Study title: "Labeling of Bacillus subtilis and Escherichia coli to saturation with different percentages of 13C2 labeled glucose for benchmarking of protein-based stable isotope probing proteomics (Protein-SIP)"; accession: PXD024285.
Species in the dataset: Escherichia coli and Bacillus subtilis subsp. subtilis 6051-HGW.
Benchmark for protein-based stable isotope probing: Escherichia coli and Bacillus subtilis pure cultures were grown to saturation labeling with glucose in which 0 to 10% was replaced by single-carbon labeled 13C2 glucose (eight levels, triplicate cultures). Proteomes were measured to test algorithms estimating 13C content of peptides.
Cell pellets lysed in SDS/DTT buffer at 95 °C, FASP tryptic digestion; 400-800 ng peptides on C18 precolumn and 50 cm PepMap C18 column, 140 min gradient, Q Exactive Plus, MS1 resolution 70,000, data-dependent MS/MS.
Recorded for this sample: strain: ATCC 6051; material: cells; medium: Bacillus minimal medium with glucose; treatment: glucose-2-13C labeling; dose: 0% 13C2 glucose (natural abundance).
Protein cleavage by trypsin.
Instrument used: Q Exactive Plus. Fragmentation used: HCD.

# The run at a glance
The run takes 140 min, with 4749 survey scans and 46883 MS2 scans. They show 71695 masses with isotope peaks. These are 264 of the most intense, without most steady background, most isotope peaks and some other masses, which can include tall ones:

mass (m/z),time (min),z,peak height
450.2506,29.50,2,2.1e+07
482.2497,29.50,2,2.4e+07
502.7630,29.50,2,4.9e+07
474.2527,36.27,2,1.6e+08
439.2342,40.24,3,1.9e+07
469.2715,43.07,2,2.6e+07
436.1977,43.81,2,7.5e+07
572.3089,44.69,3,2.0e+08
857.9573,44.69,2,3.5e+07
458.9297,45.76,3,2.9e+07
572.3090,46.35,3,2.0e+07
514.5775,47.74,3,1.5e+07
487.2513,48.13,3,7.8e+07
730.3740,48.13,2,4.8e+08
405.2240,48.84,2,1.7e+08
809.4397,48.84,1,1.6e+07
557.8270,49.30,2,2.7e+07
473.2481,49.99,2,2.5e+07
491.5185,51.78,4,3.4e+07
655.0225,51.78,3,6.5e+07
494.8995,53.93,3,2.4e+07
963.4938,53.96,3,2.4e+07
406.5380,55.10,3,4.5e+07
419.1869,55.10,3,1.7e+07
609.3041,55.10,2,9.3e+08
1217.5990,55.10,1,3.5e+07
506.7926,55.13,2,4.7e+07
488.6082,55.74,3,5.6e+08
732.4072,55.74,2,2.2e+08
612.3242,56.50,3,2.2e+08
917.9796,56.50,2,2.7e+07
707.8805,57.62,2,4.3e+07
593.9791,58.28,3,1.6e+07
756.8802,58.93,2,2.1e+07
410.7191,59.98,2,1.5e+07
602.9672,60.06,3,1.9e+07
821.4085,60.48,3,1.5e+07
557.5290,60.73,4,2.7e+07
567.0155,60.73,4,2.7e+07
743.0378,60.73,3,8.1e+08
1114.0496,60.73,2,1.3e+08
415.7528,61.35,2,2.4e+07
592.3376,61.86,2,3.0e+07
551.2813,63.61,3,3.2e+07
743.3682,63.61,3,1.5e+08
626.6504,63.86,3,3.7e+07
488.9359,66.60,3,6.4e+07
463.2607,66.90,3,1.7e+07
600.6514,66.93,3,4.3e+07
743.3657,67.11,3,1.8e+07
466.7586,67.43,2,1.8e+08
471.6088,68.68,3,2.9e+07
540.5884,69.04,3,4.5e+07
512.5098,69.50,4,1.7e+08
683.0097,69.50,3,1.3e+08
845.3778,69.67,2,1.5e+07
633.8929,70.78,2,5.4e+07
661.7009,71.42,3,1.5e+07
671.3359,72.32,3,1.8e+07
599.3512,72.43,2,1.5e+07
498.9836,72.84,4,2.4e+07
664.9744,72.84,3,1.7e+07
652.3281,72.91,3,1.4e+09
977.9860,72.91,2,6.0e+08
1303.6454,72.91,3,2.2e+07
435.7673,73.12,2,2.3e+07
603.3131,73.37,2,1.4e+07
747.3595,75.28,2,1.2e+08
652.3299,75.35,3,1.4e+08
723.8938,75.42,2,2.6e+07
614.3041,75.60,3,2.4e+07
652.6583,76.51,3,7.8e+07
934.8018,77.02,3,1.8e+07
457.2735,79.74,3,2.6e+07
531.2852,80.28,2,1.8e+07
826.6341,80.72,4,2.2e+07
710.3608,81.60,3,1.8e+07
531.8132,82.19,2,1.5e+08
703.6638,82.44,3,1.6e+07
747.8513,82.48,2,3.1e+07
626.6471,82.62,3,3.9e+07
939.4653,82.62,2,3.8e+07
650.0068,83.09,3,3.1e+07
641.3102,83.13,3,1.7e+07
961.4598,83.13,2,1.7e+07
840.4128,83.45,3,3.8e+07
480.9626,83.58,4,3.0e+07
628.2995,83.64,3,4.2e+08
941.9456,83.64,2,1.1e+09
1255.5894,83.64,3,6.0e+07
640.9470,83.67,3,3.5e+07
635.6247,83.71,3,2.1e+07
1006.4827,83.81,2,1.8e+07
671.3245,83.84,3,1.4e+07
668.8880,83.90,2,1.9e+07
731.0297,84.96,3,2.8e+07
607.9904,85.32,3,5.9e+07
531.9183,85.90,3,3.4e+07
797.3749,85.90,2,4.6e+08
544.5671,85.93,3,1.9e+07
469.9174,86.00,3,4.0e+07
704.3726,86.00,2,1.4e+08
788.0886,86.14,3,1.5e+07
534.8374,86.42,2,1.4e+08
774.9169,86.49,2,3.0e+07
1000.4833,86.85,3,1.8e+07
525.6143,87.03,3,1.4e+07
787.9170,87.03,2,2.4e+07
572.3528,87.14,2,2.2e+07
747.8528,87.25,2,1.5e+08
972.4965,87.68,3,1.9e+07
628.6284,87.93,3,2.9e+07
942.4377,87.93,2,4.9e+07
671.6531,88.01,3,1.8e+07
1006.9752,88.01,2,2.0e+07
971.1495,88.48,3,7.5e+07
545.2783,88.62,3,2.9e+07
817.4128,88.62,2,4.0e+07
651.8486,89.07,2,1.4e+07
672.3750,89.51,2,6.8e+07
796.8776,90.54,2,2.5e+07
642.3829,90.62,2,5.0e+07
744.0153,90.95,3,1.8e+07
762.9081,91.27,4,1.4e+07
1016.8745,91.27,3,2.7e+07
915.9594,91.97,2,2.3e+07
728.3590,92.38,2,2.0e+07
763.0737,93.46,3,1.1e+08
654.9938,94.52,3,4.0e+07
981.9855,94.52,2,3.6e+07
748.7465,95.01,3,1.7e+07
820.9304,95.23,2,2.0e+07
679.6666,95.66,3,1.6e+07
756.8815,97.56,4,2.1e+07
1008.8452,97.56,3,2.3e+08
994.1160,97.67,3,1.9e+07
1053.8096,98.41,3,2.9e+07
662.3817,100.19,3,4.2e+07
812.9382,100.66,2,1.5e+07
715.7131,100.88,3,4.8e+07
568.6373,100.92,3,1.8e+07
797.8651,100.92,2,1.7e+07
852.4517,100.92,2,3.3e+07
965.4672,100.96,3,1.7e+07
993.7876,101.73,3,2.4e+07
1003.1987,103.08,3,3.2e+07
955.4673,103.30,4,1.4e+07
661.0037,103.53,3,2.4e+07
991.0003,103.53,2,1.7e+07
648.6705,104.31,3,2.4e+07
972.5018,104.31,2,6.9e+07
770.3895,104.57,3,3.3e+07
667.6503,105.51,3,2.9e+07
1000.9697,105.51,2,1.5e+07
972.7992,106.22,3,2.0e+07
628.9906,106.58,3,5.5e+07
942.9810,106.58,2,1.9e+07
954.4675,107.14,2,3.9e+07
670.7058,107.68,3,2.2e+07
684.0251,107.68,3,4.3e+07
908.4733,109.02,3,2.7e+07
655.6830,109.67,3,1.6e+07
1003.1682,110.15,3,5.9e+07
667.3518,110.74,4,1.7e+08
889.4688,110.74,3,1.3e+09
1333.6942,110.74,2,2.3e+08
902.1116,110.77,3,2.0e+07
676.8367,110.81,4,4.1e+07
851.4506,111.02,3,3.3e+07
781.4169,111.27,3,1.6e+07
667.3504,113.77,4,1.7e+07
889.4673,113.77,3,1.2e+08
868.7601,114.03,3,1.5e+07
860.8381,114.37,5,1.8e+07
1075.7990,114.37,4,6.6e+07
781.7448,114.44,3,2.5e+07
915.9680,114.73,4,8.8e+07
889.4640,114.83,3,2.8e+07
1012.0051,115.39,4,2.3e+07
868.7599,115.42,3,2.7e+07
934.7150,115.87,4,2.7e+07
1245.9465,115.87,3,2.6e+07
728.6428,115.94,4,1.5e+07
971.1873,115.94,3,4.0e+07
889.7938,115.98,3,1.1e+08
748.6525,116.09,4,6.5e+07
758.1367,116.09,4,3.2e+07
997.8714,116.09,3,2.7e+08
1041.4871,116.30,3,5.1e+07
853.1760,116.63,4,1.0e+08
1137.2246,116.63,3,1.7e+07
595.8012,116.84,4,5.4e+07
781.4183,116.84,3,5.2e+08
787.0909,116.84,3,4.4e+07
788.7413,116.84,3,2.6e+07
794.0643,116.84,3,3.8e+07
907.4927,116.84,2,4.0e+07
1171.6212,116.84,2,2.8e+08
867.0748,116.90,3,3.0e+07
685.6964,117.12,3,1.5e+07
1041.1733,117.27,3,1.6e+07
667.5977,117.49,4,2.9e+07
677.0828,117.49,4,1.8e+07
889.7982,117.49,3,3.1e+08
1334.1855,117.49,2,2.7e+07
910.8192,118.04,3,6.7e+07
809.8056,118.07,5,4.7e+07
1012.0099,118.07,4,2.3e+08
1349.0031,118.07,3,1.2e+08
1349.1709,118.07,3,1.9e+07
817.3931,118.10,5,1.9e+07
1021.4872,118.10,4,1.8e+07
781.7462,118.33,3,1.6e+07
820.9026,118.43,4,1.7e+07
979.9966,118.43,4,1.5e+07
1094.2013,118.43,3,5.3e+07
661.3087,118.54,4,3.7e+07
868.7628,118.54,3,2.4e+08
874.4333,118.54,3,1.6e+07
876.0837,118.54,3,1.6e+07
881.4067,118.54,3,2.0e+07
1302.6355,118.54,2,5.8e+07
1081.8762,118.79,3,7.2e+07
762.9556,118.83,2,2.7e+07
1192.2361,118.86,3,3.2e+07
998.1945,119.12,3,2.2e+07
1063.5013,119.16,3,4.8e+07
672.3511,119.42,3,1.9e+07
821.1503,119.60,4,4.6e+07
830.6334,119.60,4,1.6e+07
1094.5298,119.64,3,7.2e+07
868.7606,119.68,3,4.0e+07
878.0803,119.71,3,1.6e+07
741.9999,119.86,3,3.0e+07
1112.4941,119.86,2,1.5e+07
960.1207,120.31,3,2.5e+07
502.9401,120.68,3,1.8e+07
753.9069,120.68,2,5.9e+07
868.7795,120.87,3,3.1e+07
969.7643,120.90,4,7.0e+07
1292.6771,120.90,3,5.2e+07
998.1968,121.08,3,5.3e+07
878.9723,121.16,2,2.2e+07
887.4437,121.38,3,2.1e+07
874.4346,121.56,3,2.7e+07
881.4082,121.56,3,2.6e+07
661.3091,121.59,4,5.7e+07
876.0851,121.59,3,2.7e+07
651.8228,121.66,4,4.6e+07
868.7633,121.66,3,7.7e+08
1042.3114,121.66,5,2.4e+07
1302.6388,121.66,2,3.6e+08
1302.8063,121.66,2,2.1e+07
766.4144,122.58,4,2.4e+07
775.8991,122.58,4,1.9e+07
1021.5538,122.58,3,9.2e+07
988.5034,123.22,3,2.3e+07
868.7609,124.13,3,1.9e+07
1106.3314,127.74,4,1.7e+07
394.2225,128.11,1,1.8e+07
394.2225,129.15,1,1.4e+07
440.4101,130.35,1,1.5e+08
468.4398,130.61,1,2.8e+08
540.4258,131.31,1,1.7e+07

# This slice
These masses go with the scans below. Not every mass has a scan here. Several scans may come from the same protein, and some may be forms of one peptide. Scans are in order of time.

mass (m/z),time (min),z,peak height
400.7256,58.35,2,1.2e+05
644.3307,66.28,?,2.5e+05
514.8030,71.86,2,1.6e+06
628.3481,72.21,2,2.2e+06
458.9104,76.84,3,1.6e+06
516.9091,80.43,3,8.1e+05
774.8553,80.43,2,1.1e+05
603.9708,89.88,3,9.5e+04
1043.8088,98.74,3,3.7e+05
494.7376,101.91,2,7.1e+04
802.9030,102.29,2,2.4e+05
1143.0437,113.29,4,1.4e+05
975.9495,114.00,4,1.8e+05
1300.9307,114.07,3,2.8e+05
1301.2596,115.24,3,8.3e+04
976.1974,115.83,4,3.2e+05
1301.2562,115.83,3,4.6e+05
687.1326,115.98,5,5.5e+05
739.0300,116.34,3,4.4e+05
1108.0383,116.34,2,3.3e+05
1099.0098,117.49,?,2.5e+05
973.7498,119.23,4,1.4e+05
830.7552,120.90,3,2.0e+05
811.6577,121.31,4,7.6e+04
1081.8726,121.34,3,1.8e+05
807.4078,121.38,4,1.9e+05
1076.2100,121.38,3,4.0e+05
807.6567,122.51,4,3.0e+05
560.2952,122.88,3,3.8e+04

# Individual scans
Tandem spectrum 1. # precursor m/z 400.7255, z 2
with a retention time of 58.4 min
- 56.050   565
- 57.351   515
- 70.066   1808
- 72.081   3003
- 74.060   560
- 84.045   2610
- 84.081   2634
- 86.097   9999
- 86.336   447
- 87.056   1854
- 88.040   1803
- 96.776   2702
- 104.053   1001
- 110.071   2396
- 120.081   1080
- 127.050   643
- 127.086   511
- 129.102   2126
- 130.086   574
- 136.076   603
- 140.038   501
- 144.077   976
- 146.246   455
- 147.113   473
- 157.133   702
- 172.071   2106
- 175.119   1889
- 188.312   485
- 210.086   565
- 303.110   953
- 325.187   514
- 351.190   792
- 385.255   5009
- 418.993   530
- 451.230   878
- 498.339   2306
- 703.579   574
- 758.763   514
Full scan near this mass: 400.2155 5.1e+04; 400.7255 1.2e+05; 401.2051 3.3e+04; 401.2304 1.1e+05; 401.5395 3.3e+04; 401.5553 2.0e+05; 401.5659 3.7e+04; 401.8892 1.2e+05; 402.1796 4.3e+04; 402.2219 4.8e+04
ID: NGMLPIR (0.90)
From: 3-isopropylmalate dehydratase small subunit (leuD, P94568)
Peak annotations:
- 175.119: y1
- 385.255: y3
- 498.339: y4
- 172.071: b2
- 303.110: b3
- 87.056: a1
- 144.077: a2
- 70.066: P immonium
- 86.097: L/I immonium
- 104.053: M immonium

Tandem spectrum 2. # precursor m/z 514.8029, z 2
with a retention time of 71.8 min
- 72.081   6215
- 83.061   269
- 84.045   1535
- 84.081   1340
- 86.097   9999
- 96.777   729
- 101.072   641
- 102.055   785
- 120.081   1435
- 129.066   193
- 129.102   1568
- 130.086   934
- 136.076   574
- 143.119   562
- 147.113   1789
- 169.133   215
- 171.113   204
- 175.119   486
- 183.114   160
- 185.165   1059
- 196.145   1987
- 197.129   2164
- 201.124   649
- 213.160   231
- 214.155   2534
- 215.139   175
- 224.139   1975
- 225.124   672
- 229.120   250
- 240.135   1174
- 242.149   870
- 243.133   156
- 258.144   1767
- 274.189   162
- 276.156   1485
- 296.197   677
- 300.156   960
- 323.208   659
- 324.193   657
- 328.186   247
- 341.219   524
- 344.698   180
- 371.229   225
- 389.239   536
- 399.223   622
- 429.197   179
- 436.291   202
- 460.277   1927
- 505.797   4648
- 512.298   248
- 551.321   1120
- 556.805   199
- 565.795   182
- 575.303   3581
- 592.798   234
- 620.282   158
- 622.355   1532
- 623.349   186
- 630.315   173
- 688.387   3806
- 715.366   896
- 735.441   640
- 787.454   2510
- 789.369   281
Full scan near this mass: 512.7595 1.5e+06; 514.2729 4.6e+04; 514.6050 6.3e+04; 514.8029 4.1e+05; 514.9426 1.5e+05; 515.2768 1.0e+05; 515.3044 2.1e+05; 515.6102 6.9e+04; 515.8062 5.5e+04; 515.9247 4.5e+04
ID: QLVLDAIEK (0.99)
From: Uncharacterized N-acetyltransferase YvbK (yvbK, O32248)
Peak annotations:
- 147.113: y1
- 276.156: y2
- 389.239: y3
- 460.277: y4
- 575.303: y5
- 688.387: y6
- 344.698: y6^2
- 787.454: y7
- 242.149: b2
- 341.219: b3
- 129.102: y1-18
- 130.086: y1-17
- 258.144: y2-18
- 371.229: y3-18
- 224.139: b2-18
- 225.124: b2-17
- 323.208: b3-18
- 324.193: b3-17
- 436.291: b4-18
- 551.321: b5-18
- 622.355: b6-18
- 735.441: b7-18
- 101.072: a1
- 214.155: a2
- 505.797: parent-18^2
- 185.165: internal LV-28
- 201.124: internal LD-28
- 213.160: internal LV
- 215.139: internal IE-28
- 229.120: internal LD
- 243.133: internal IE
- 300.156: internal LDA
- 328.186: internal VLD
- 399.223: internal VLDA
- 429.197: internal DAIE
- 72.081: V immonium
- 84.045: E-18 immonium
- 84.081: K-17 immonium
- 86.097: L/I immonium
- 102.055: E immonium

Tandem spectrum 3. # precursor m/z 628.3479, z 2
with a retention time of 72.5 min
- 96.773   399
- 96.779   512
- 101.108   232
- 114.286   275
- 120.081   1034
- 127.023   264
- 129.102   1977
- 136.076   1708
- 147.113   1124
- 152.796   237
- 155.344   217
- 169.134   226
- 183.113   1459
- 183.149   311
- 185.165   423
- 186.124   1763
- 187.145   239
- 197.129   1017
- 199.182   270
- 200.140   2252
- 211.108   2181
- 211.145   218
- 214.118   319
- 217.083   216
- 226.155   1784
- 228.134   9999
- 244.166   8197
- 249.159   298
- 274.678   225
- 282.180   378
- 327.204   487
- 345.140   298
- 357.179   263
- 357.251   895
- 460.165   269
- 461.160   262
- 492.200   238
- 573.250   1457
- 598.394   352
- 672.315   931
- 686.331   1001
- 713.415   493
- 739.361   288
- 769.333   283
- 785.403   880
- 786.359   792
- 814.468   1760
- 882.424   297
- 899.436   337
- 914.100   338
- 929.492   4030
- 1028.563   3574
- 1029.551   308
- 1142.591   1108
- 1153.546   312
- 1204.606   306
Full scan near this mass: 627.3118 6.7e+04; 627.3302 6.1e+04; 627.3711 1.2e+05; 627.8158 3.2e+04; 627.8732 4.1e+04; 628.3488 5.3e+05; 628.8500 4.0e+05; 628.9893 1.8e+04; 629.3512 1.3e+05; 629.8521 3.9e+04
ID: INVDTDQIIPK (0.99)
From: 3-isopropylmalate dehydratase small subunit (leuD, P94568)
Peak annotations:
- 147.113: y1
- 244.166: y2
- 357.251: y3
- 598.394: y5
- 713.415: y6
- 814.468: y7
- 929.492: y8
- 1028.563: y9
- 1142.591: y10
- 228.134: b2
- 327.204: b3
- 786.359: b7
- 899.436: b8
- 129.102: y1-18
- 226.155: y2-18
- 211.108: b2-17
- 769.333: b7-17
- 882.424: b8-17
- 200.140: a2
- 183.149: internal IP-28
- 186.124: internal NV-28
- 211.145: internal IP
- 214.118: internal NV
- 217.083: internal DT
- 345.140: internal TDQ
- 357.179: internal DQI
- 460.165: internal DTDQ
- 101.108: K immonium

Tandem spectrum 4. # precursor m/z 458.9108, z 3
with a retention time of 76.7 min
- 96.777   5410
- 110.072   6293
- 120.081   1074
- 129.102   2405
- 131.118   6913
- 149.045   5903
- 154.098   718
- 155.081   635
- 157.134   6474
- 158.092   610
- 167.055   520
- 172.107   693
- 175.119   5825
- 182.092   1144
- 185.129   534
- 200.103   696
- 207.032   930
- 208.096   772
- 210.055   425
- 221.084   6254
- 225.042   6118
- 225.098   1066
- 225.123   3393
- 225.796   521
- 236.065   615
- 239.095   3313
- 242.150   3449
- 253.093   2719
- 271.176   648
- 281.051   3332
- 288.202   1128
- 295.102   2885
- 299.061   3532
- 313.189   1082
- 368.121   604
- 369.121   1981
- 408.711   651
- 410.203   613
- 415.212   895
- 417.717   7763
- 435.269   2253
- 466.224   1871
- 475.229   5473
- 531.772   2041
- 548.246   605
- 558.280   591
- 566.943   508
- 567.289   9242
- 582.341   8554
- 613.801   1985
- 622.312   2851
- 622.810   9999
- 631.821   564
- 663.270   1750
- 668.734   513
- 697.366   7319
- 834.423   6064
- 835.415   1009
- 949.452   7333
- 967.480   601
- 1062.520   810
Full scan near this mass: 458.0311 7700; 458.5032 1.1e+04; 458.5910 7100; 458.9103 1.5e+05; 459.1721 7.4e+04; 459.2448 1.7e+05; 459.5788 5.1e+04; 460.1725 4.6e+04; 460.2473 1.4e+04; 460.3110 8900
ID: IQAIDHDFFLR (0.60); or IQAIDHDFFIR (0.30); or LQAIDHDFFIR (0.10)
From: Uncharacterized N-acetyltransferase YvbK (yvbK, O32248)
Peak annotations (best match):
- 175.119: y1
- 288.202: y2
- 435.269: y3
- 582.341: y4
- 697.366: y5
- 834.423: y6
- 417.717: y6^2
- 949.452: y7
- 475.229: y7^2
- 531.772: y8^2
- 567.289: y9^2
- 242.150: b2
- 313.189: b3
- 158.092: y1-17
- 271.176: y2-17
- 408.711: y6-18^2
- 466.224: y7-18^2
- 558.280: y9-18^2
- 622.312: y10-18^2
- 622.810: y10-17^2
- 225.123: b2-17
- 157.134: internal AI-28
- 172.107: internal QA-28
- 185.129: internal AI
- 200.103: internal QA
- 225.098: internal DH-28
- 253.093: internal DH
- 368.121: internal DHD
- 110.072: H immonium
- 120.081: F immonium

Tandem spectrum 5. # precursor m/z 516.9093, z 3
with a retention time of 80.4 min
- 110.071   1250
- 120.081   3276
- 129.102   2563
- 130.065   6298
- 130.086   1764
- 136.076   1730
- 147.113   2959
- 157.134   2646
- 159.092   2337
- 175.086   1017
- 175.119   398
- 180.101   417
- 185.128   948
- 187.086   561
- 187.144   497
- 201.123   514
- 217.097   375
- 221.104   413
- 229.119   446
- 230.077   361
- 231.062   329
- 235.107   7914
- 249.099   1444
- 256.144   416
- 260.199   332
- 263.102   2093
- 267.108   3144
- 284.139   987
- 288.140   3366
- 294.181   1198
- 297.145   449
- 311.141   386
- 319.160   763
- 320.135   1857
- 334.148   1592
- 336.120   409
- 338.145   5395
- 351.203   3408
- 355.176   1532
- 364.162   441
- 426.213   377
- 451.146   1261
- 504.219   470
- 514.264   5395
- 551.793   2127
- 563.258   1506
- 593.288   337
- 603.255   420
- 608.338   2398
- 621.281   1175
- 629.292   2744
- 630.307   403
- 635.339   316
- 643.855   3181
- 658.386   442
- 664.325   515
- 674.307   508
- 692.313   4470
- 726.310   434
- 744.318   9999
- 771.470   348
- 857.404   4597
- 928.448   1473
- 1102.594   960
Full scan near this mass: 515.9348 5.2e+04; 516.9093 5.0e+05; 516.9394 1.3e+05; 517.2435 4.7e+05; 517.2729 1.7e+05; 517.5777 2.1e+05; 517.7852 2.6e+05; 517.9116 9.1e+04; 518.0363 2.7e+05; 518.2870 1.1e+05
ID: EHAPWALDDYGFK (0.99)
From: 3-isopropylmalate dehydratase small subunit (leuD, P94568)
Peak annotations:
- 147.113: y1
- 294.181: y2
- 351.203: y3
- 514.264: y4
- 629.292: y5
- 744.318: y6
- 857.404: y7
- 928.448: y8
- 267.108: b2
- 338.145: b3
- 621.281: b5
- 311.141: b5^2
- 692.313: b6
- 129.102: y1-18
- 130.086: y1-17
- 726.310: y6-18
- 249.099: b2-18
- 320.135: b3-18
- 674.307: b6-18
- 157.134: internal AL-28
- 185.128: internal AL
- 201.123: internal LD-28
- 229.119: internal LD
- 231.062: internal DD
- 256.144: internal PW-28
- 284.139: internal PW
- 336.120: internal DYG
- 355.176: internal APW
- 426.213: internal APWA
- 451.146: internal DDYG
- 110.071: H immonium
- 120.081: F immonium
- 136.076: Y immonium
- 159.092: W immonium

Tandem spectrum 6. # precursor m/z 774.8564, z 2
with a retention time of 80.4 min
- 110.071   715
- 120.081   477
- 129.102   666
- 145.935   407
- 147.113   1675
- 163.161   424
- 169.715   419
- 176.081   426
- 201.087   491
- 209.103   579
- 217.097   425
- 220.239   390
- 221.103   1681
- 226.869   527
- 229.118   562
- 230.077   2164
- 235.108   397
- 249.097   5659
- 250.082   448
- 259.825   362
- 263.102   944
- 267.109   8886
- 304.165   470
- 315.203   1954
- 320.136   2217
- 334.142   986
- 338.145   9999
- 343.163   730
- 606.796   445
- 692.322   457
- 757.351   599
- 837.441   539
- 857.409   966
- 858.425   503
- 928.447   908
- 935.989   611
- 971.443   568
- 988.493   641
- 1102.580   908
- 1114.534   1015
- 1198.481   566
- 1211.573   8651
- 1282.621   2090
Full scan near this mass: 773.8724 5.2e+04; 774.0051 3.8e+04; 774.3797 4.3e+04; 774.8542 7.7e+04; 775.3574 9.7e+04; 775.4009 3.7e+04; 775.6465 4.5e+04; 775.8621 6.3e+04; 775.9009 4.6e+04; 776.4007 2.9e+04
The same neutral mass as scan 5, at another charge and at about the same time. Recurring here: that scan's b2, b3, b6, y1, y7 and y8.
ID: EHAPWALDDYGFK (0.99)
From: 3-isopropylmalate dehydratase small subunit (leuD, P94568)
Peak annotations:
- 147.113: y1
- 857.409: y7
- 928.447: y8
- 1114.534: y9
- 1211.573: y10
- 1282.621: y11
- 267.109: b2
- 338.145: b3
- 692.322: b6
- 129.102: y1-18
- 249.097: b2-18
- 320.136: b3-18
- 209.103: internal HA
- 229.118: internal LD
- 110.071: H immonium
- 120.081: F immonium

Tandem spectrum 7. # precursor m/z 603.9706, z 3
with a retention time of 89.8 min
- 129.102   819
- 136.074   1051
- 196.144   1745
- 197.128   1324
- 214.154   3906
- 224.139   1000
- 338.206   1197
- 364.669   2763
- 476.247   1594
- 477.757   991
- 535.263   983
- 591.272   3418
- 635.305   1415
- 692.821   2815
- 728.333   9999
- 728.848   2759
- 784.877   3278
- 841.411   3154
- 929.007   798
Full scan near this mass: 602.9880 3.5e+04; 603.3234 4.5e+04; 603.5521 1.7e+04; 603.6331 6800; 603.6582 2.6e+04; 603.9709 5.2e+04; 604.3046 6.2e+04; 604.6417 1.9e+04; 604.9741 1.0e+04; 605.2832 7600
ID: QLLADAEDLLHDTAER (0.99)
From: Response regulator aspartate phosphatase J (rapJ, O34327)
Peak annotations:
- 476.247: y4
- 591.272: y5
- 728.333: y6
- 364.669: y6^2
- 841.411: y7
- 477.757: y8^2
- 535.263: y9^2
- 635.305: y11^2
- 692.821: y12^2
- 784.877: y14^2
- 224.139: b2-18
- 338.206: b3-17
- 214.154: a2

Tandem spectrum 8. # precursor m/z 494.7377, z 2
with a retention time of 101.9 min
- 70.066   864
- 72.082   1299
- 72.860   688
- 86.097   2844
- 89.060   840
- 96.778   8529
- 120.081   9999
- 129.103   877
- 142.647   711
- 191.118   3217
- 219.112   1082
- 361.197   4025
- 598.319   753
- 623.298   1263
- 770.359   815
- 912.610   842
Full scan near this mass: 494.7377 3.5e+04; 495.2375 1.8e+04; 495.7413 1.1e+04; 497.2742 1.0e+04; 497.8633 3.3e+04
ID: FAFFDWR (0.99)
From: 3-isopropylmalate dehydratase small subunit (leuD, P94568)
Peak annotations:
- 361.197: y2
- 623.298: y4
- 770.359: y5
- 219.112: b2
- 191.118: a2
- 120.081: F immonium

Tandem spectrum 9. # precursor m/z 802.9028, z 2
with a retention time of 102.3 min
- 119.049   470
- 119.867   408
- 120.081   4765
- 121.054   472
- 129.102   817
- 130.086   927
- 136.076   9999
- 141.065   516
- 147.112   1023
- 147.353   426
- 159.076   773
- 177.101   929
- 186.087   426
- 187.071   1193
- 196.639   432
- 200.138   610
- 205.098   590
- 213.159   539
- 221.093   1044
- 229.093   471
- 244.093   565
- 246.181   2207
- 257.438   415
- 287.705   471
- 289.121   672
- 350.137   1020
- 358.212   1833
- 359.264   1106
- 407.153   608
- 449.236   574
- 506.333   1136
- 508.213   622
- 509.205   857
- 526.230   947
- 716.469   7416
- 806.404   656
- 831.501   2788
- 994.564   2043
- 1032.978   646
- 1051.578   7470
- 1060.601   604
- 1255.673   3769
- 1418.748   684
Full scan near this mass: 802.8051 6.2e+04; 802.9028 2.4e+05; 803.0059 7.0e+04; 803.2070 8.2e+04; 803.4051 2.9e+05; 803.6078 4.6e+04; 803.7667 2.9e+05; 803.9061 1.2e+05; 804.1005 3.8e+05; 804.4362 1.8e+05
ID: GEYGFGYDPIFIVK (0.99)
From: dITP/XTP pyrophosphatase (ysnA, P94558)
Peak annotations:
- 147.112: y1
- 246.181: y2
- 359.264: y3
- 506.333: y4
- 716.469: y6
- 831.501: y7
- 994.564: y8
- 1051.578: y9
- 1255.673: y11
- 1418.748: y12
- 187.071: b2
- 350.137: b3
- 407.153: b4
- 129.102: y1-18
- 130.086: y1-17
- 159.076: a2
- 177.101: internal GF-28
- 205.098: internal GF
- 213.159: internal IV
- 221.093: internal YG
- 358.212: internal PIF
- 120.081: F immonium
- 136.076: Y immonium

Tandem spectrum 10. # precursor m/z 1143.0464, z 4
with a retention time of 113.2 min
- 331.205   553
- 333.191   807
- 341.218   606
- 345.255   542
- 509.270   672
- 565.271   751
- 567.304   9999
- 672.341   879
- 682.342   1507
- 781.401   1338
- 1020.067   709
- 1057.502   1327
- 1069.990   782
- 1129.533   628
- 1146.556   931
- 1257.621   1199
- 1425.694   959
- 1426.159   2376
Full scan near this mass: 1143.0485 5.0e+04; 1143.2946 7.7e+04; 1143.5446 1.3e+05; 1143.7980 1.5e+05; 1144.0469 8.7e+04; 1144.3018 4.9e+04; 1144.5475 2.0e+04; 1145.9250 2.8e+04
ID: QLVGQYENQSLQMTVDLENQLIHDSEGNQISFEVDPHWK (0.60)
From: 3-isopropylmalate dehydratase small subunit (leuD, P94568), if the peptide is right
Peak annotations:
- 333.191: y2
- 567.304: y4
- 682.342: y5
- 781.401: y6
- 1057.502: y8
- 1257.621: y10
- 1425.694: y24^2
- 341.218: b3
- 509.270: b5-17
- 672.341: b6-17
- 1129.533: b10-18

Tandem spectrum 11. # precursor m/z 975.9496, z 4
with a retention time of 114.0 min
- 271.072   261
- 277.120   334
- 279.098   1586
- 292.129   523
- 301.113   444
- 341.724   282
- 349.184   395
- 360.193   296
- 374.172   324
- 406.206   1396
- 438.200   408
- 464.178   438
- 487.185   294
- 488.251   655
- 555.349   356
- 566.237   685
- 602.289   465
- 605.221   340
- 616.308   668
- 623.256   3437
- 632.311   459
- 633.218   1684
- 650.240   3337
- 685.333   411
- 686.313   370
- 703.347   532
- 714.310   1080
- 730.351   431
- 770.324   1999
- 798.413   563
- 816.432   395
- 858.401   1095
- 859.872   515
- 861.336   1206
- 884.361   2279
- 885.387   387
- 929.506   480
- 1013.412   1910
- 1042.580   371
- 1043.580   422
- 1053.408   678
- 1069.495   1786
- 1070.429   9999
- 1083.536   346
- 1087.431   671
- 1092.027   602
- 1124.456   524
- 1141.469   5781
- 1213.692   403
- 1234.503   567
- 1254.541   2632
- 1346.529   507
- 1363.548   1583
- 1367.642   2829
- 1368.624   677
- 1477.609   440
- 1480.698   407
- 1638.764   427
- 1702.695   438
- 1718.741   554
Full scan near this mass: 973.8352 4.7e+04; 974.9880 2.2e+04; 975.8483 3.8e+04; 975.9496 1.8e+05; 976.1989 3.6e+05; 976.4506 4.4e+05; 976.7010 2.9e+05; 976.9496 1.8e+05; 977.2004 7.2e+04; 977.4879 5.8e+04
ID: YDANGEPNPEFELNQPVYQGASILIAGENFGC(cam)GSSR (0.99)
From: 3-isopropylmalate dehydratase small subunit (leuD, P94568)
Peak annotations:
- 349.184: y3
- 406.206: y4
- 566.237: y5
- 623.256: y6
- 770.324: y7
- 884.361: y8
- 1013.412: y9
- 1070.429: y10
- 1141.469: y11
- 1254.541: y12
- 1367.642: y13
- 1480.698: y14
- 1638.764: y16
- 1092.027: y21^2
- 279.098: b2
- 464.178: b4
- 650.240: b6
- 861.336: b8
- 1087.431: b10
- 1234.503: b11
- 1363.548: b12
- 1718.741: b15
- 1053.408: y10-17
- 1124.456: y11-17
- 1083.536: y21-17^2
- 633.218: b6-17
- 1346.529: b12-17
- 277.120: internal EF
- 292.129: internal YQ
- 301.113: internal DAN
- 360.193: internal PVY
- 374.172: internal PEF
- 438.200: internal EPNP
- 488.251: internal QPVY
- 616.308: internal PVYQGA
- 714.310: internal PNPEFE

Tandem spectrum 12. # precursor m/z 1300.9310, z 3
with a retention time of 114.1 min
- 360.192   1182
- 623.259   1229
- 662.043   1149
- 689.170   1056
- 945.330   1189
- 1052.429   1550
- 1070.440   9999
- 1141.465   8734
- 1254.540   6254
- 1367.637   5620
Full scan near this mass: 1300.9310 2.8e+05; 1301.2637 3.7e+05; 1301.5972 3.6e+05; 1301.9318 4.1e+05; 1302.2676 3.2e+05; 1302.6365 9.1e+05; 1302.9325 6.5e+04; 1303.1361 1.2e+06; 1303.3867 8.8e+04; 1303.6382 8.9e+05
Same neutral mass as scan 11, in a different charge state and at about the same time. Recurring here: scan 11's y6, y10, y11, y12 and y13.
ID: YDANGEPNPEFELNQPVYQGASILIAGENFGC(cam)GSSR (0.60)
From: 3-isopropylmalate dehydratase small subunit (leuD, P94568), if the peptide is right
Peak annotations:
- 623.259: y6
- 1070.440: y10
- 1141.465: y11
- 1254.540: y12
- 1367.637: y13
- 1052.429: y10-18
- 360.192: internal PVY

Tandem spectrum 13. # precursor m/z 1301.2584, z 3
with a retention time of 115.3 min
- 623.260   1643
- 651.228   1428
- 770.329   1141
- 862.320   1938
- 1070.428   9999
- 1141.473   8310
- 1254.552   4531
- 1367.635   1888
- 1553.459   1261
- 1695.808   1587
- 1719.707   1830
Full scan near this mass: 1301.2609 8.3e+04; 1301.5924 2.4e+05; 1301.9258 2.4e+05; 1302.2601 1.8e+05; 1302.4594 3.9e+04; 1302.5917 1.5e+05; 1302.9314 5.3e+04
Relative to scan 11, this peptide measures about 0.98 Da heavier. The peaks in common include that scan's y6, y7, y10, y11, y12 and y13. Shifted by that mass: that scan's b6 to 651.228, b8 to 862.320, b15 to 1719.707.
ID: YDAN(deam)GEPNPEFELNQPVYQGASILIAGENFGC(cam)GSSR (0.80)
From: 3-isopropylmalate dehydratase small subunit (leuD, P94568), if the peptide is right
Peak annotations:
- 623.260: y6
- 770.329: y7
- 1070.428: y10
- 1141.473: y11
- 1254.552: y12
- 1367.635: y13
- 1695.808: y17
- 651.228: b6
- 862.320: b8
- 1719.707: b15

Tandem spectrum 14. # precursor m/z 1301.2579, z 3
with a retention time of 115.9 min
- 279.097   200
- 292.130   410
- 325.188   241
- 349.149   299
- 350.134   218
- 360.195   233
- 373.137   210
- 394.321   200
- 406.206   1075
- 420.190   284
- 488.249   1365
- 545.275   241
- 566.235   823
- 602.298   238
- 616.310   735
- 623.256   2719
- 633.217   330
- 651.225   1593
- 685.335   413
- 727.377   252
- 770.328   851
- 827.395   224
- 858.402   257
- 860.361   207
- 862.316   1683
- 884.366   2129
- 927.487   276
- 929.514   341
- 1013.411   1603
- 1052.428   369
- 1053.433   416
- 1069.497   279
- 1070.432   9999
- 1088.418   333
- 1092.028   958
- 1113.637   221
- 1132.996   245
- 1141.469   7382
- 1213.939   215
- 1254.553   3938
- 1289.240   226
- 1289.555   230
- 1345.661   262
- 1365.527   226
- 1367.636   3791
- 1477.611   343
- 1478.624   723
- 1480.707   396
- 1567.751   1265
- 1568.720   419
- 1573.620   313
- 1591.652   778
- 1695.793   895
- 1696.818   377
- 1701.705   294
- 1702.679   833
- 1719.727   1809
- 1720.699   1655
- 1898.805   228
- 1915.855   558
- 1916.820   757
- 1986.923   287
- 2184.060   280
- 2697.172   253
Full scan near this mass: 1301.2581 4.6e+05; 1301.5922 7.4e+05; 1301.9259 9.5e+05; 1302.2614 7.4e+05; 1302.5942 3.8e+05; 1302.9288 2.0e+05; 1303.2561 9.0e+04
Compared with scan 11, the neutral mass is about 0.98 Da heavier. Shared peaks include scan 11's y7, y8, y9, y10, y11, y12, y13 and y21^2. Shifted by that mass: scan 11's b6 to 651.225, b8 to 862.316, b10 to 1088.418, b15 to 1719.727.
ID: YDAN(deam)GEPNPEFELNQPVYQGASILIAGENFGC(cam)GSSR (0.95)
From: 3-isopropylmalate dehydratase small subunit (leuD, P94568)
Peak annotations:
- 406.206: y4
- 566.235: y5
- 623.256: y6
- 770.328: y7
- 884.366: y8
- 1013.411: y9
- 1070.432: y10
- 1141.469: y11
- 1254.553: y12
- 1367.636: y13
- 1567.751: y15
- 1986.923: y19
- 1092.028: y21^2
- 279.097: b2
- 350.134: b3
- 651.225: b6
- 862.316: b8
- 1088.418: b10
- 1477.611: b13
- 1591.652: b14
- 1719.727: b15
- 1052.428: y10-18
- 633.217: b6-18
- 1701.705: b15-18
- 1702.679: b15-17
- 1898.805: b17-17
- 292.130: internal YQ
- 325.188: internal QPV
- 349.149: internal YQG
- 373.137: internal AN(deam)GE
- 420.190: internal YQGA
- 488.249: internal QPVY
- 545.275: internal PVYQG
- 616.310: internal PVYQGA
- 1053.433: y10-18 isotope

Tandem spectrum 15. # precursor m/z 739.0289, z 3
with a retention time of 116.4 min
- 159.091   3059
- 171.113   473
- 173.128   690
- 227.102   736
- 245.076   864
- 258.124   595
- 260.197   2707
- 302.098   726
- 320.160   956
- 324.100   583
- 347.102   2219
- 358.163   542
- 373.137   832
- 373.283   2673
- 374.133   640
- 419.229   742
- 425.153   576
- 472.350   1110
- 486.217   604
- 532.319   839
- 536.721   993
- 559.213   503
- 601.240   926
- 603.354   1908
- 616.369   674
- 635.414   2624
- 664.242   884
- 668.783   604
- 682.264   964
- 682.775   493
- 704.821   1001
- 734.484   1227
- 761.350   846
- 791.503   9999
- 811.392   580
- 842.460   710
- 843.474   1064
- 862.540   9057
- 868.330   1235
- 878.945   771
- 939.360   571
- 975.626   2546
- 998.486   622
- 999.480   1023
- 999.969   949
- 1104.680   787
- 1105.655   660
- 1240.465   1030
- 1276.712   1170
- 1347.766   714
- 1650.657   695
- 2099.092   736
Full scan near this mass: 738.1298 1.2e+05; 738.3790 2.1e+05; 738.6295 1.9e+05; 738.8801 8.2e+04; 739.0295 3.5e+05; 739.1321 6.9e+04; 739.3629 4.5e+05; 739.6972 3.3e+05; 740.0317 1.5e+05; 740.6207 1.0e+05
ID: GEC(cam)YTAWAGDELAGVYVLLK (0.99)
From: Uncharacterized N-acetyltransferase YvbK (yvbK, O32248)
Peak annotations:
- 260.197: y2
- 373.283: y3
- 472.350: y4
- 635.414: y5
- 734.484: y6
- 791.503: y7
- 862.540: y8
- 975.626: y9
- 1104.680: y10
- 1276.712: y12
- 1347.766: y13
- 347.102: b3
- 868.330: b7
- 939.360: b8
- 1240.465: b11
- 664.242: b6-18
- 245.076: internal DE
- 258.124: internal AW
- 302.098: internal GDE
- 320.160: internal GVY
- 324.100: internal C(cam)Y
- 358.163: internal DEL
- 373.137: internal AGDE
- 419.229: internal GVYV
- 425.153: internal C(cam)YT
- 159.091: W immonium

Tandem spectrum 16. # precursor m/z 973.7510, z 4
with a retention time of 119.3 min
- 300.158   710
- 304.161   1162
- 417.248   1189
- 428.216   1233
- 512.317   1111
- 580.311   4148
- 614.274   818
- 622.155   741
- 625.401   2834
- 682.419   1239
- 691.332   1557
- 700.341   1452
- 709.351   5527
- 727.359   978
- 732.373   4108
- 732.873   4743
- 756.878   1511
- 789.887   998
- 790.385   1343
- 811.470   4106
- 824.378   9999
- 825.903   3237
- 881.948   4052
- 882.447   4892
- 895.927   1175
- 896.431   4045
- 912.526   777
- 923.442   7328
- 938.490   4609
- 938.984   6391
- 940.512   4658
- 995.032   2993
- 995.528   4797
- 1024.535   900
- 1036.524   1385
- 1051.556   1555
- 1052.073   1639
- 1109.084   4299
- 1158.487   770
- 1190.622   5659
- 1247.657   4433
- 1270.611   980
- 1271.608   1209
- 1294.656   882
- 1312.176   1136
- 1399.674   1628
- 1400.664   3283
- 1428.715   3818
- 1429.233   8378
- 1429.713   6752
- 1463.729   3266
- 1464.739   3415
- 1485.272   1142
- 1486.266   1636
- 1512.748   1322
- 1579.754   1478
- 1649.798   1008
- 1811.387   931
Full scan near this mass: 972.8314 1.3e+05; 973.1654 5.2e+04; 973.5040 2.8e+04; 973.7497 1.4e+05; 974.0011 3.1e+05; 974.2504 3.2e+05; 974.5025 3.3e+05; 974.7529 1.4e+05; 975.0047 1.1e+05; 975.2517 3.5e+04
ID: LRIELGEETNDELYDLLLLADPSKDIVDEYLER (0.99)
From: Uncharacterized N-acetyltransferase YvbK (yvbK, O32248)
Peak annotations:
- 304.161: y2
- 417.248: y3
- 580.311: y4
- 709.351: y5
- 824.378: y6
- 923.442: y7
- 1036.524: y8
- 1463.729: y12
- 732.373: y12^2
- 789.887: y13^2
- 1649.798: y14
- 881.948: y15^2
- 938.490: y16^2
- 995.032: y17^2
- 1051.556: y18^2
- 1109.084: y19^2
- 1190.622: y20^2
- 512.317: b4
- 625.401: b5
- 682.419: b6
- 811.470: b7
- 940.512: b8
- 1270.611: b11
- 1399.674: b12
- 700.341: b12^2
- 1512.748: b13
- 756.878: b13^2
- 895.927: b15^2
- 1428.715: b25^2
- 1485.272: b26^2
- 691.332: y5-18
- 1024.535: b9-17
- 428.216: internal DPSK
- 732.873: y12^2 isotope
- 790.385: y13^2 isotope
- 882.447: y15^2 isotope
- 938.984: y16^2 isotope
- 995.528: y17^2 isotope
- 1271.608: b11 isotope
- 1464.739: y12 isotope

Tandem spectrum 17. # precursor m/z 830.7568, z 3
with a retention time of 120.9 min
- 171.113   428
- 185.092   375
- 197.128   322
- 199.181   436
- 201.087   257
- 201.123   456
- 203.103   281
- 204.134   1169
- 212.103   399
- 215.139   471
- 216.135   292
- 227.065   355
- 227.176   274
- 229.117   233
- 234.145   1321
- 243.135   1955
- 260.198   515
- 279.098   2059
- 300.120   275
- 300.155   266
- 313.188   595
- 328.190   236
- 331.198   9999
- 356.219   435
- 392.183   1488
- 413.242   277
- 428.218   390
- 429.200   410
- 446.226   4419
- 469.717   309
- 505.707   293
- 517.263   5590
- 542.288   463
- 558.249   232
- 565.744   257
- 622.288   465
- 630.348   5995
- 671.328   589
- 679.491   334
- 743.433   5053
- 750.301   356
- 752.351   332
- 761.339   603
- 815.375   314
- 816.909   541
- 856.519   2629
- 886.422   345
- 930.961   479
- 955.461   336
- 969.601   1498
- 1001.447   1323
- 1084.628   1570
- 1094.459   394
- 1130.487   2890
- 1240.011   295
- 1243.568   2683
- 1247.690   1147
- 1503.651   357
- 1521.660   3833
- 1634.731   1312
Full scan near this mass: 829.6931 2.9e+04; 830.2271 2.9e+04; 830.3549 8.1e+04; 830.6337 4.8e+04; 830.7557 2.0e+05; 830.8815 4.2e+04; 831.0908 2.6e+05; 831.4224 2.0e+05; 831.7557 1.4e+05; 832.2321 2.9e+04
ID: IELGEETNDELYDLLLLADPSK (0.99)
From: Uncharacterized N-acetyltransferase YvbK (yvbK, O32248)
Peak annotations:
- 234.145: y2
- 331.198: y3
- 446.226: y4
- 517.263: y5
- 630.348: y6
- 743.433: y7
- 856.519: y8
- 969.601: y9
- 1084.628: y10
- 1247.690: y11
- 243.135: b2
- 356.219: b3
- 413.242: b4
- 542.288: b5
- 671.328: b6
- 886.422: b8
- 1001.447: b9
- 1130.487: b10
- 1243.568: b11
- 1521.660: b13
- 216.135: y2-18
- 313.188: y3-18
- 428.218: y4-18
- 429.200: y4-17
- 1503.651: b13-18
- 215.139: a2
- 171.113: internal LG
- 185.092: internal PS
- 199.181: internal LL-28
- 201.123: internal DL-28
- 227.176: internal LL
- 229.117: internal DL
- 279.098: internal YD
- 300.120: internal DPS
- 300.155: internal ELG
- 392.183: internal LYD

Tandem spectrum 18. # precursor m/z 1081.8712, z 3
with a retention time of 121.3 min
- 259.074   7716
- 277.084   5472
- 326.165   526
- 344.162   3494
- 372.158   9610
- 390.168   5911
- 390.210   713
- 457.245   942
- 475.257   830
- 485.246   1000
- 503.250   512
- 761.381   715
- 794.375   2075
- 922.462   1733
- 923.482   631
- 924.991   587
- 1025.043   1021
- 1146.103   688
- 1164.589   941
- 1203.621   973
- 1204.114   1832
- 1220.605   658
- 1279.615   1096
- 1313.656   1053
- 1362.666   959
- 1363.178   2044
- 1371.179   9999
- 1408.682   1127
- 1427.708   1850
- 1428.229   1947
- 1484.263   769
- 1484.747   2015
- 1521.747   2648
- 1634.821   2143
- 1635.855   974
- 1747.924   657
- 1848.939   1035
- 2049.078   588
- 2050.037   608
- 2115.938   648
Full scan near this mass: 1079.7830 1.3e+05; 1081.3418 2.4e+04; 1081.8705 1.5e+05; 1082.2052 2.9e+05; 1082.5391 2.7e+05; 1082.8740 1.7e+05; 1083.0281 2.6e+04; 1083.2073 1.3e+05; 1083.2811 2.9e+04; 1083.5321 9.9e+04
ID: EM(ox)LIN(deam)GYDEISLTLLLEDEIKQFESQR (0.98)
From: 3-isopropylmalate dehydratase small subunit (leuD, P94568)
Peak annotations:
- 390.210: y3
- 794.375: y6
- 922.462: y7
- 1164.589: y9
- 1279.615: y10
- 1408.682: y11
- 1521.747: y12
- 761.381: y12^2
- 1634.821: y13
- 1747.924: y14
- 1848.939: y15
- 924.991: y15^2
- 2049.078: y17
- 1025.043: y17^2
- 1146.103: y19^2
- 1203.621: y20^2
- 1313.656: y22^2
- 1371.179: y23^2
- 1484.263: y25^2
- 277.084: b2
- 390.168: b3
- 503.250: b4
- 1363.178: b23^2
- 1427.708: b24^2
- 1362.666: y23-17^2
- 259.074: b2-18
- 372.158: b3-18
- 485.246: b4-18
- 475.257: a4
- 1204.114: y20^2 isotope

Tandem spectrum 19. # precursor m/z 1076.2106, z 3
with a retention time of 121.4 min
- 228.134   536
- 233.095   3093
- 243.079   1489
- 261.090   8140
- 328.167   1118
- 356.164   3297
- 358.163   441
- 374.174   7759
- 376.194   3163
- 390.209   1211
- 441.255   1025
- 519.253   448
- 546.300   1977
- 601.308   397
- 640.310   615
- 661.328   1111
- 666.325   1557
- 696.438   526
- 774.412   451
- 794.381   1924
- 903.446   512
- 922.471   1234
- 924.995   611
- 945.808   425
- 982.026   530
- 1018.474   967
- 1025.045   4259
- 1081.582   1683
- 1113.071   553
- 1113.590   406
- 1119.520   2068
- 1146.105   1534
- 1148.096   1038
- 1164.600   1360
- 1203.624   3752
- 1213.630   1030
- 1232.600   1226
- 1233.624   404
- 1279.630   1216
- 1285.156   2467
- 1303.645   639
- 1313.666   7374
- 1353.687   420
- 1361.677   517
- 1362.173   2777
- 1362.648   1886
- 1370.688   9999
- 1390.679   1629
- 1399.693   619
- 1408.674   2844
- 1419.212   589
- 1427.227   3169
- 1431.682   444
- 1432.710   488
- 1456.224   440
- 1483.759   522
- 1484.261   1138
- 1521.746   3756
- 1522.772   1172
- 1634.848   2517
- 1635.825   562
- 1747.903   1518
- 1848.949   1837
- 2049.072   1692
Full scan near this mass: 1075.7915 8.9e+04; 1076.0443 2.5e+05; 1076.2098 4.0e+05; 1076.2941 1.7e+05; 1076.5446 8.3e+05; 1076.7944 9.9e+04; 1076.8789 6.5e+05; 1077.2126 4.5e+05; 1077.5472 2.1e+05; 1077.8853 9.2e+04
Relative to scan 18, this peptide measures about 16.98 Da lighter. The peaks in common include scan 18's y14, y15, y15^2, y17, y17^2, y19^2, y20^2 and y22^2. Shifted by that mass, divided by the ion's charge: that scan's b24^2 to 1419.212.
ID: EMLINGYDEISLTLLLEDEIKQFESQR (0.99)
From: 3-isopropylmalate dehydratase small subunit (leuD, P94568)
Peak annotations:
- 390.209: y3
- 519.253: y4
- 666.325: y5
- 794.381: y6
- 922.471: y7
- 1164.600: y9
- 1279.630: y10
- 640.310: y10^2
- 1408.674: y11
- 1521.746: y12
- 1634.848: y13
- 1747.903: y14
- 1848.949: y15
- 924.995: y15^2
- 2049.072: y17
- 1025.045: y17^2
- 1081.582: y18^2
- 1146.105: y19^2
- 1203.624: y20^2
- 1285.156: y21^2
- 1313.666: y22^2
- 1370.688: y23^2
- 1427.227: y24^2
- 1483.759: y25^2
- 261.090: b2
- 374.174: b3
- 601.308: b5
- 1419.212: b24^2
- 1390.679: y11-18
- 1361.677: y23-18^2
- 1362.173: y23-17^2
- 243.079: b2-18
- 356.164: b3-18
- 233.095: a2
- 228.134: internal IN
- 358.163: internal DEI
- 1484.261: y25^2 isotope

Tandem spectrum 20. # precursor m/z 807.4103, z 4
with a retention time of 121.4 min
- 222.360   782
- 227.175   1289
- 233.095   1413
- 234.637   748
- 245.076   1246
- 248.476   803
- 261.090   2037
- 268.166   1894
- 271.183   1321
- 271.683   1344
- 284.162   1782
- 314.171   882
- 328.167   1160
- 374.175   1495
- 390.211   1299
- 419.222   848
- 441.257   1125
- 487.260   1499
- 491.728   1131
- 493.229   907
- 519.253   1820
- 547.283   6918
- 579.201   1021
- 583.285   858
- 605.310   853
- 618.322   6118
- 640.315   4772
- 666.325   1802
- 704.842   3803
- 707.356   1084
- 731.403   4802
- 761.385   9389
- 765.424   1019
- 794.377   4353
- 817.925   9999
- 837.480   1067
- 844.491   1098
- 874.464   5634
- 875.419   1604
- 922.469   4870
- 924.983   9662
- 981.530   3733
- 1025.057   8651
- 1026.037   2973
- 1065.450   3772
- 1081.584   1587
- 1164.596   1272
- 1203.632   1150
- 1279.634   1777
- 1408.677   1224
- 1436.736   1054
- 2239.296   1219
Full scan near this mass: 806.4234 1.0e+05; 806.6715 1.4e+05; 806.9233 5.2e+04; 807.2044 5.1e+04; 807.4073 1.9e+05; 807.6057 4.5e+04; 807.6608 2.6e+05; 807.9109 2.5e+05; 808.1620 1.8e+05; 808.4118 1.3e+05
The same neutral mass as scan 19, at another charge and at about the same time. Recurring here: that scan's y9, y10, y10^2, y11, y15^2, y17^2, y18^2 and y20^2.
ID: EMLINGYDEISLTLLLEDEIKQFESQR (0.99)
From: 3-isopropylmalate dehydratase small subunit (leuD, P94568)
Peak annotations:
- 390.211: y3
- 519.253: y4
- 666.325: y5
- 794.377: y6
- 922.469: y7
- 1164.596: y9
- 1279.634: y10
- 640.315: y10^2
- 1408.677: y11
- 704.842: y11^2
- 761.385: y12^2
- 817.925: y13^2
- 874.464: y14^2
- 924.983: y15^2
- 981.530: y16^2
- 1025.057: y17^2
- 1081.584: y18^2
- 1203.632: y20^2
- 261.090: b2
- 374.175: b3
- 487.260: b4
- 1065.450: b9
- 583.285: b5-18
- 233.095: a2
- 227.175: internal LI
- 245.076: internal DE

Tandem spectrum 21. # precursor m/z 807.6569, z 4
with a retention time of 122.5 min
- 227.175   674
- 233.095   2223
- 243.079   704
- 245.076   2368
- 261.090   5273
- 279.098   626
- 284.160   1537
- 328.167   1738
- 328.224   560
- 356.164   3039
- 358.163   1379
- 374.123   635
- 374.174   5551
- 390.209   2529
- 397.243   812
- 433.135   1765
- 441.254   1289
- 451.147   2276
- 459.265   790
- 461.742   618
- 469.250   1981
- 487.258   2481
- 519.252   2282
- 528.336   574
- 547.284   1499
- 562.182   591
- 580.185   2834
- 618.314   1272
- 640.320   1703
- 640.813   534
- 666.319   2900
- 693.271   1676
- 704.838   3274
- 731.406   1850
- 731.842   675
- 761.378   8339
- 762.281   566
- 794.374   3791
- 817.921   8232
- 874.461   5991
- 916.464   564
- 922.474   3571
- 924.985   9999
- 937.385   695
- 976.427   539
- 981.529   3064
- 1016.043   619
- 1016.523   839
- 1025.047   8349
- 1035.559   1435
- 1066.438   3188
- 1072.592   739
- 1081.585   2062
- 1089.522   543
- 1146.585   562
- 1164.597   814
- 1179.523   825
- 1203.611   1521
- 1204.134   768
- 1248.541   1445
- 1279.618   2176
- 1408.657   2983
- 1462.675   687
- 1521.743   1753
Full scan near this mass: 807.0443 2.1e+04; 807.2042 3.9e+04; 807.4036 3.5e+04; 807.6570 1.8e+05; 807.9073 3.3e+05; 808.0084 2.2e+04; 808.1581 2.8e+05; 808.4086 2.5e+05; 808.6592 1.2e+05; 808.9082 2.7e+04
Relative to scan 20, this peptide measures about 0.99 Da heavier. The peaks in common include scan 20's y12^2, y13^2, y14^2, y15^2, y16^2, y17^2, y18^2 and y20^2. Shifted by that mass: that scan's b9 to 1066.438.
ID: EMLIN(deam)GYDEISLTLLLEDEIKQFESQR (0.95)
From: 3-isopropylmalate dehydratase small subunit (leuD, P94568)
Peak annotations:
- 390.209: y3
- 519.252: y4
- 666.319: y5
- 794.374: y6
- 922.474: y7
- 461.742: y7^2
- 1035.559: y8
- 1164.597: y9
- 1279.618: y10
- 640.320: y10^2
- 1408.657: y11
- 704.838: y11^2
- 1521.743: y12
- 761.378: y12^2
- 817.921: y13^2
- 874.461: y14^2
- 924.985: y15^2
- 981.529: y16^2
- 1025.047: y17^2
- 1081.585: y18^2
- 1203.611: y20^2
- 261.090: b2
- 374.174: b3
- 487.258: b4
- 937.385: b8
- 1066.438: b9
- 1179.523: b10
- 1146.585: y9-18
- 916.464: y15-17^2
- 1016.043: y17-18^2
- 1016.523: y17-17^2
- 1072.592: y18-18^2
- 243.079: b2-18
- 356.164: b3-18
- 469.250: b4-18
- 1248.541: b11-18
- 1462.675: b13-18
- 233.095: a2
- 459.265: a4
- 227.175: internal LI
- 245.076: internal DE
- 279.098: internal YD
- 328.224: internal LTL
- 358.163: internal DEI
- 451.147: internal N(deam)GYD

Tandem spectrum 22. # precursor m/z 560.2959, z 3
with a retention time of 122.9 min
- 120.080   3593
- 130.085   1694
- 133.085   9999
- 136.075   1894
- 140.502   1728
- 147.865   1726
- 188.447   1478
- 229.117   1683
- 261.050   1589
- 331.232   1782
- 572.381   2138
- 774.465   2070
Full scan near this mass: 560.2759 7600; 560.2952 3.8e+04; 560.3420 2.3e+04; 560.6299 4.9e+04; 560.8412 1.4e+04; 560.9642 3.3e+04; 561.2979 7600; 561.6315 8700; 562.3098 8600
ID: ETLDAFIDAMIQIAK (0.60)
From: Probable glycine dehydrogenase (decarboxylating) subunit 2 (gcvPB, P54377), if the peptide is right
Peak annotations:
- 331.232: y3
- 572.381: y5
- 774.465: y7
- 130.085: y1-17
- 120.080: F immonium

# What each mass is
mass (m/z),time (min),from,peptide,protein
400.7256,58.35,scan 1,NGMLPIR,leuD
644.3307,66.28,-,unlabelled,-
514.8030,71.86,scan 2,QLVLDAIEK,yvbK
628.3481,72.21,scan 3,INVDTDQIIPK,leuD
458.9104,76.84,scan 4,IQAIDHDFFLR (I or L uncertain),yvbK
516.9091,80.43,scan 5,EHAPWALDDYGFK,leuD
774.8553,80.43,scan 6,EHAPWALDDYGFK,leuD
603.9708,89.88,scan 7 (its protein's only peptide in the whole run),QLLADAEDLLHDTAER,rapJ (rests on one peptide)
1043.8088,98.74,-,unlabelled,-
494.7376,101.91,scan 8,FAFFDWR,leuD
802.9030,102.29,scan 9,GEYGFGYDPIFIVK,ysnA
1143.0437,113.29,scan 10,QLVGQYENQSLQMTVDLENQLIHDSEGNQISFEVDPHWK (uncertain),"leuD, if the peptide is right"
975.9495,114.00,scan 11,YDANGEPNPEFELNQPVYQGASILIAGENFGC(cam)GSSR,leuD
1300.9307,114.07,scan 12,YDANGEPNPEFELNQPVYQGASILIAGENFGC(cam)GSSR (uncertain),"leuD, if the peptide is right"
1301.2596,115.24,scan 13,YDAN(deam)GEPNPEFELNQPVYQGASILIAGENFGC(cam)GSSR (uncertain),"leuD, if the peptide is right"
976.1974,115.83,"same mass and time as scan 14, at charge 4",YDAN(deam)GEPNPEFELNQPVYQGASILIAGENFGC(cam)GSSR,leuD
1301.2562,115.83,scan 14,YDAN(deam)GEPNPEFELNQPVYQGASILIAGENFGC(cam)GSSR,leuD
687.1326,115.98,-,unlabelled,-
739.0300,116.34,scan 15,GEC(cam)YTAWAGDELAGVYVLLK,yvbK
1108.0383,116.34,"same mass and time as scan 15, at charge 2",GEC(cam)YTAWAGDELAGVYVLLK,yvbK
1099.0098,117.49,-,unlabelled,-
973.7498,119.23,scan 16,LRIELGEETNDELYDLLLLADPSKDIVDEYLER,yvbK
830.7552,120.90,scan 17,IELGEETNDELYDLLLLADPSK,yvbK
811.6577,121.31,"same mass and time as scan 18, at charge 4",EM(ox)LIN(deam)GYDEISLTLLLEDEIKQFESQR,leuD
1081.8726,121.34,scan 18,EM(ox)LIN(deam)GYDEISLTLLLEDEIKQFESQR,leuD
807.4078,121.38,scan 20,EMLINGYDEISLTLLLEDEIKQFESQR,leuD
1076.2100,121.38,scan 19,EMLINGYDEISLTLLLEDEIKQFESQR,leuD
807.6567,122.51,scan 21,EMLIN(deam)GYDEISLTLLLEDEIKQFESQR,leuD
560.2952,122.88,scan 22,ETLDAFIDAMIQIAK (uncertain),"gcvPB, if the peptide is right"

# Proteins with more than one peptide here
- Scans 1, 3, 5, 6, 8, 11, 14, 18, 19, 20 and 21: 6 peptides of 3-isopropylmalate dehydratase small subunit (leuD, P94568). These scans cover residues 17-27, 41-96, 114-120 and 167-193 of its 199 residues. Scans 10, 12 and 13 may belong here too.
- Scans 2, 4, 15, 16 and 17: 5 peptides of Uncharacterized N-acetyltransferase YvbK (yvbK, O32248). These scans cover residues 6-58, 83-91 and 122-132 of its 155 residues.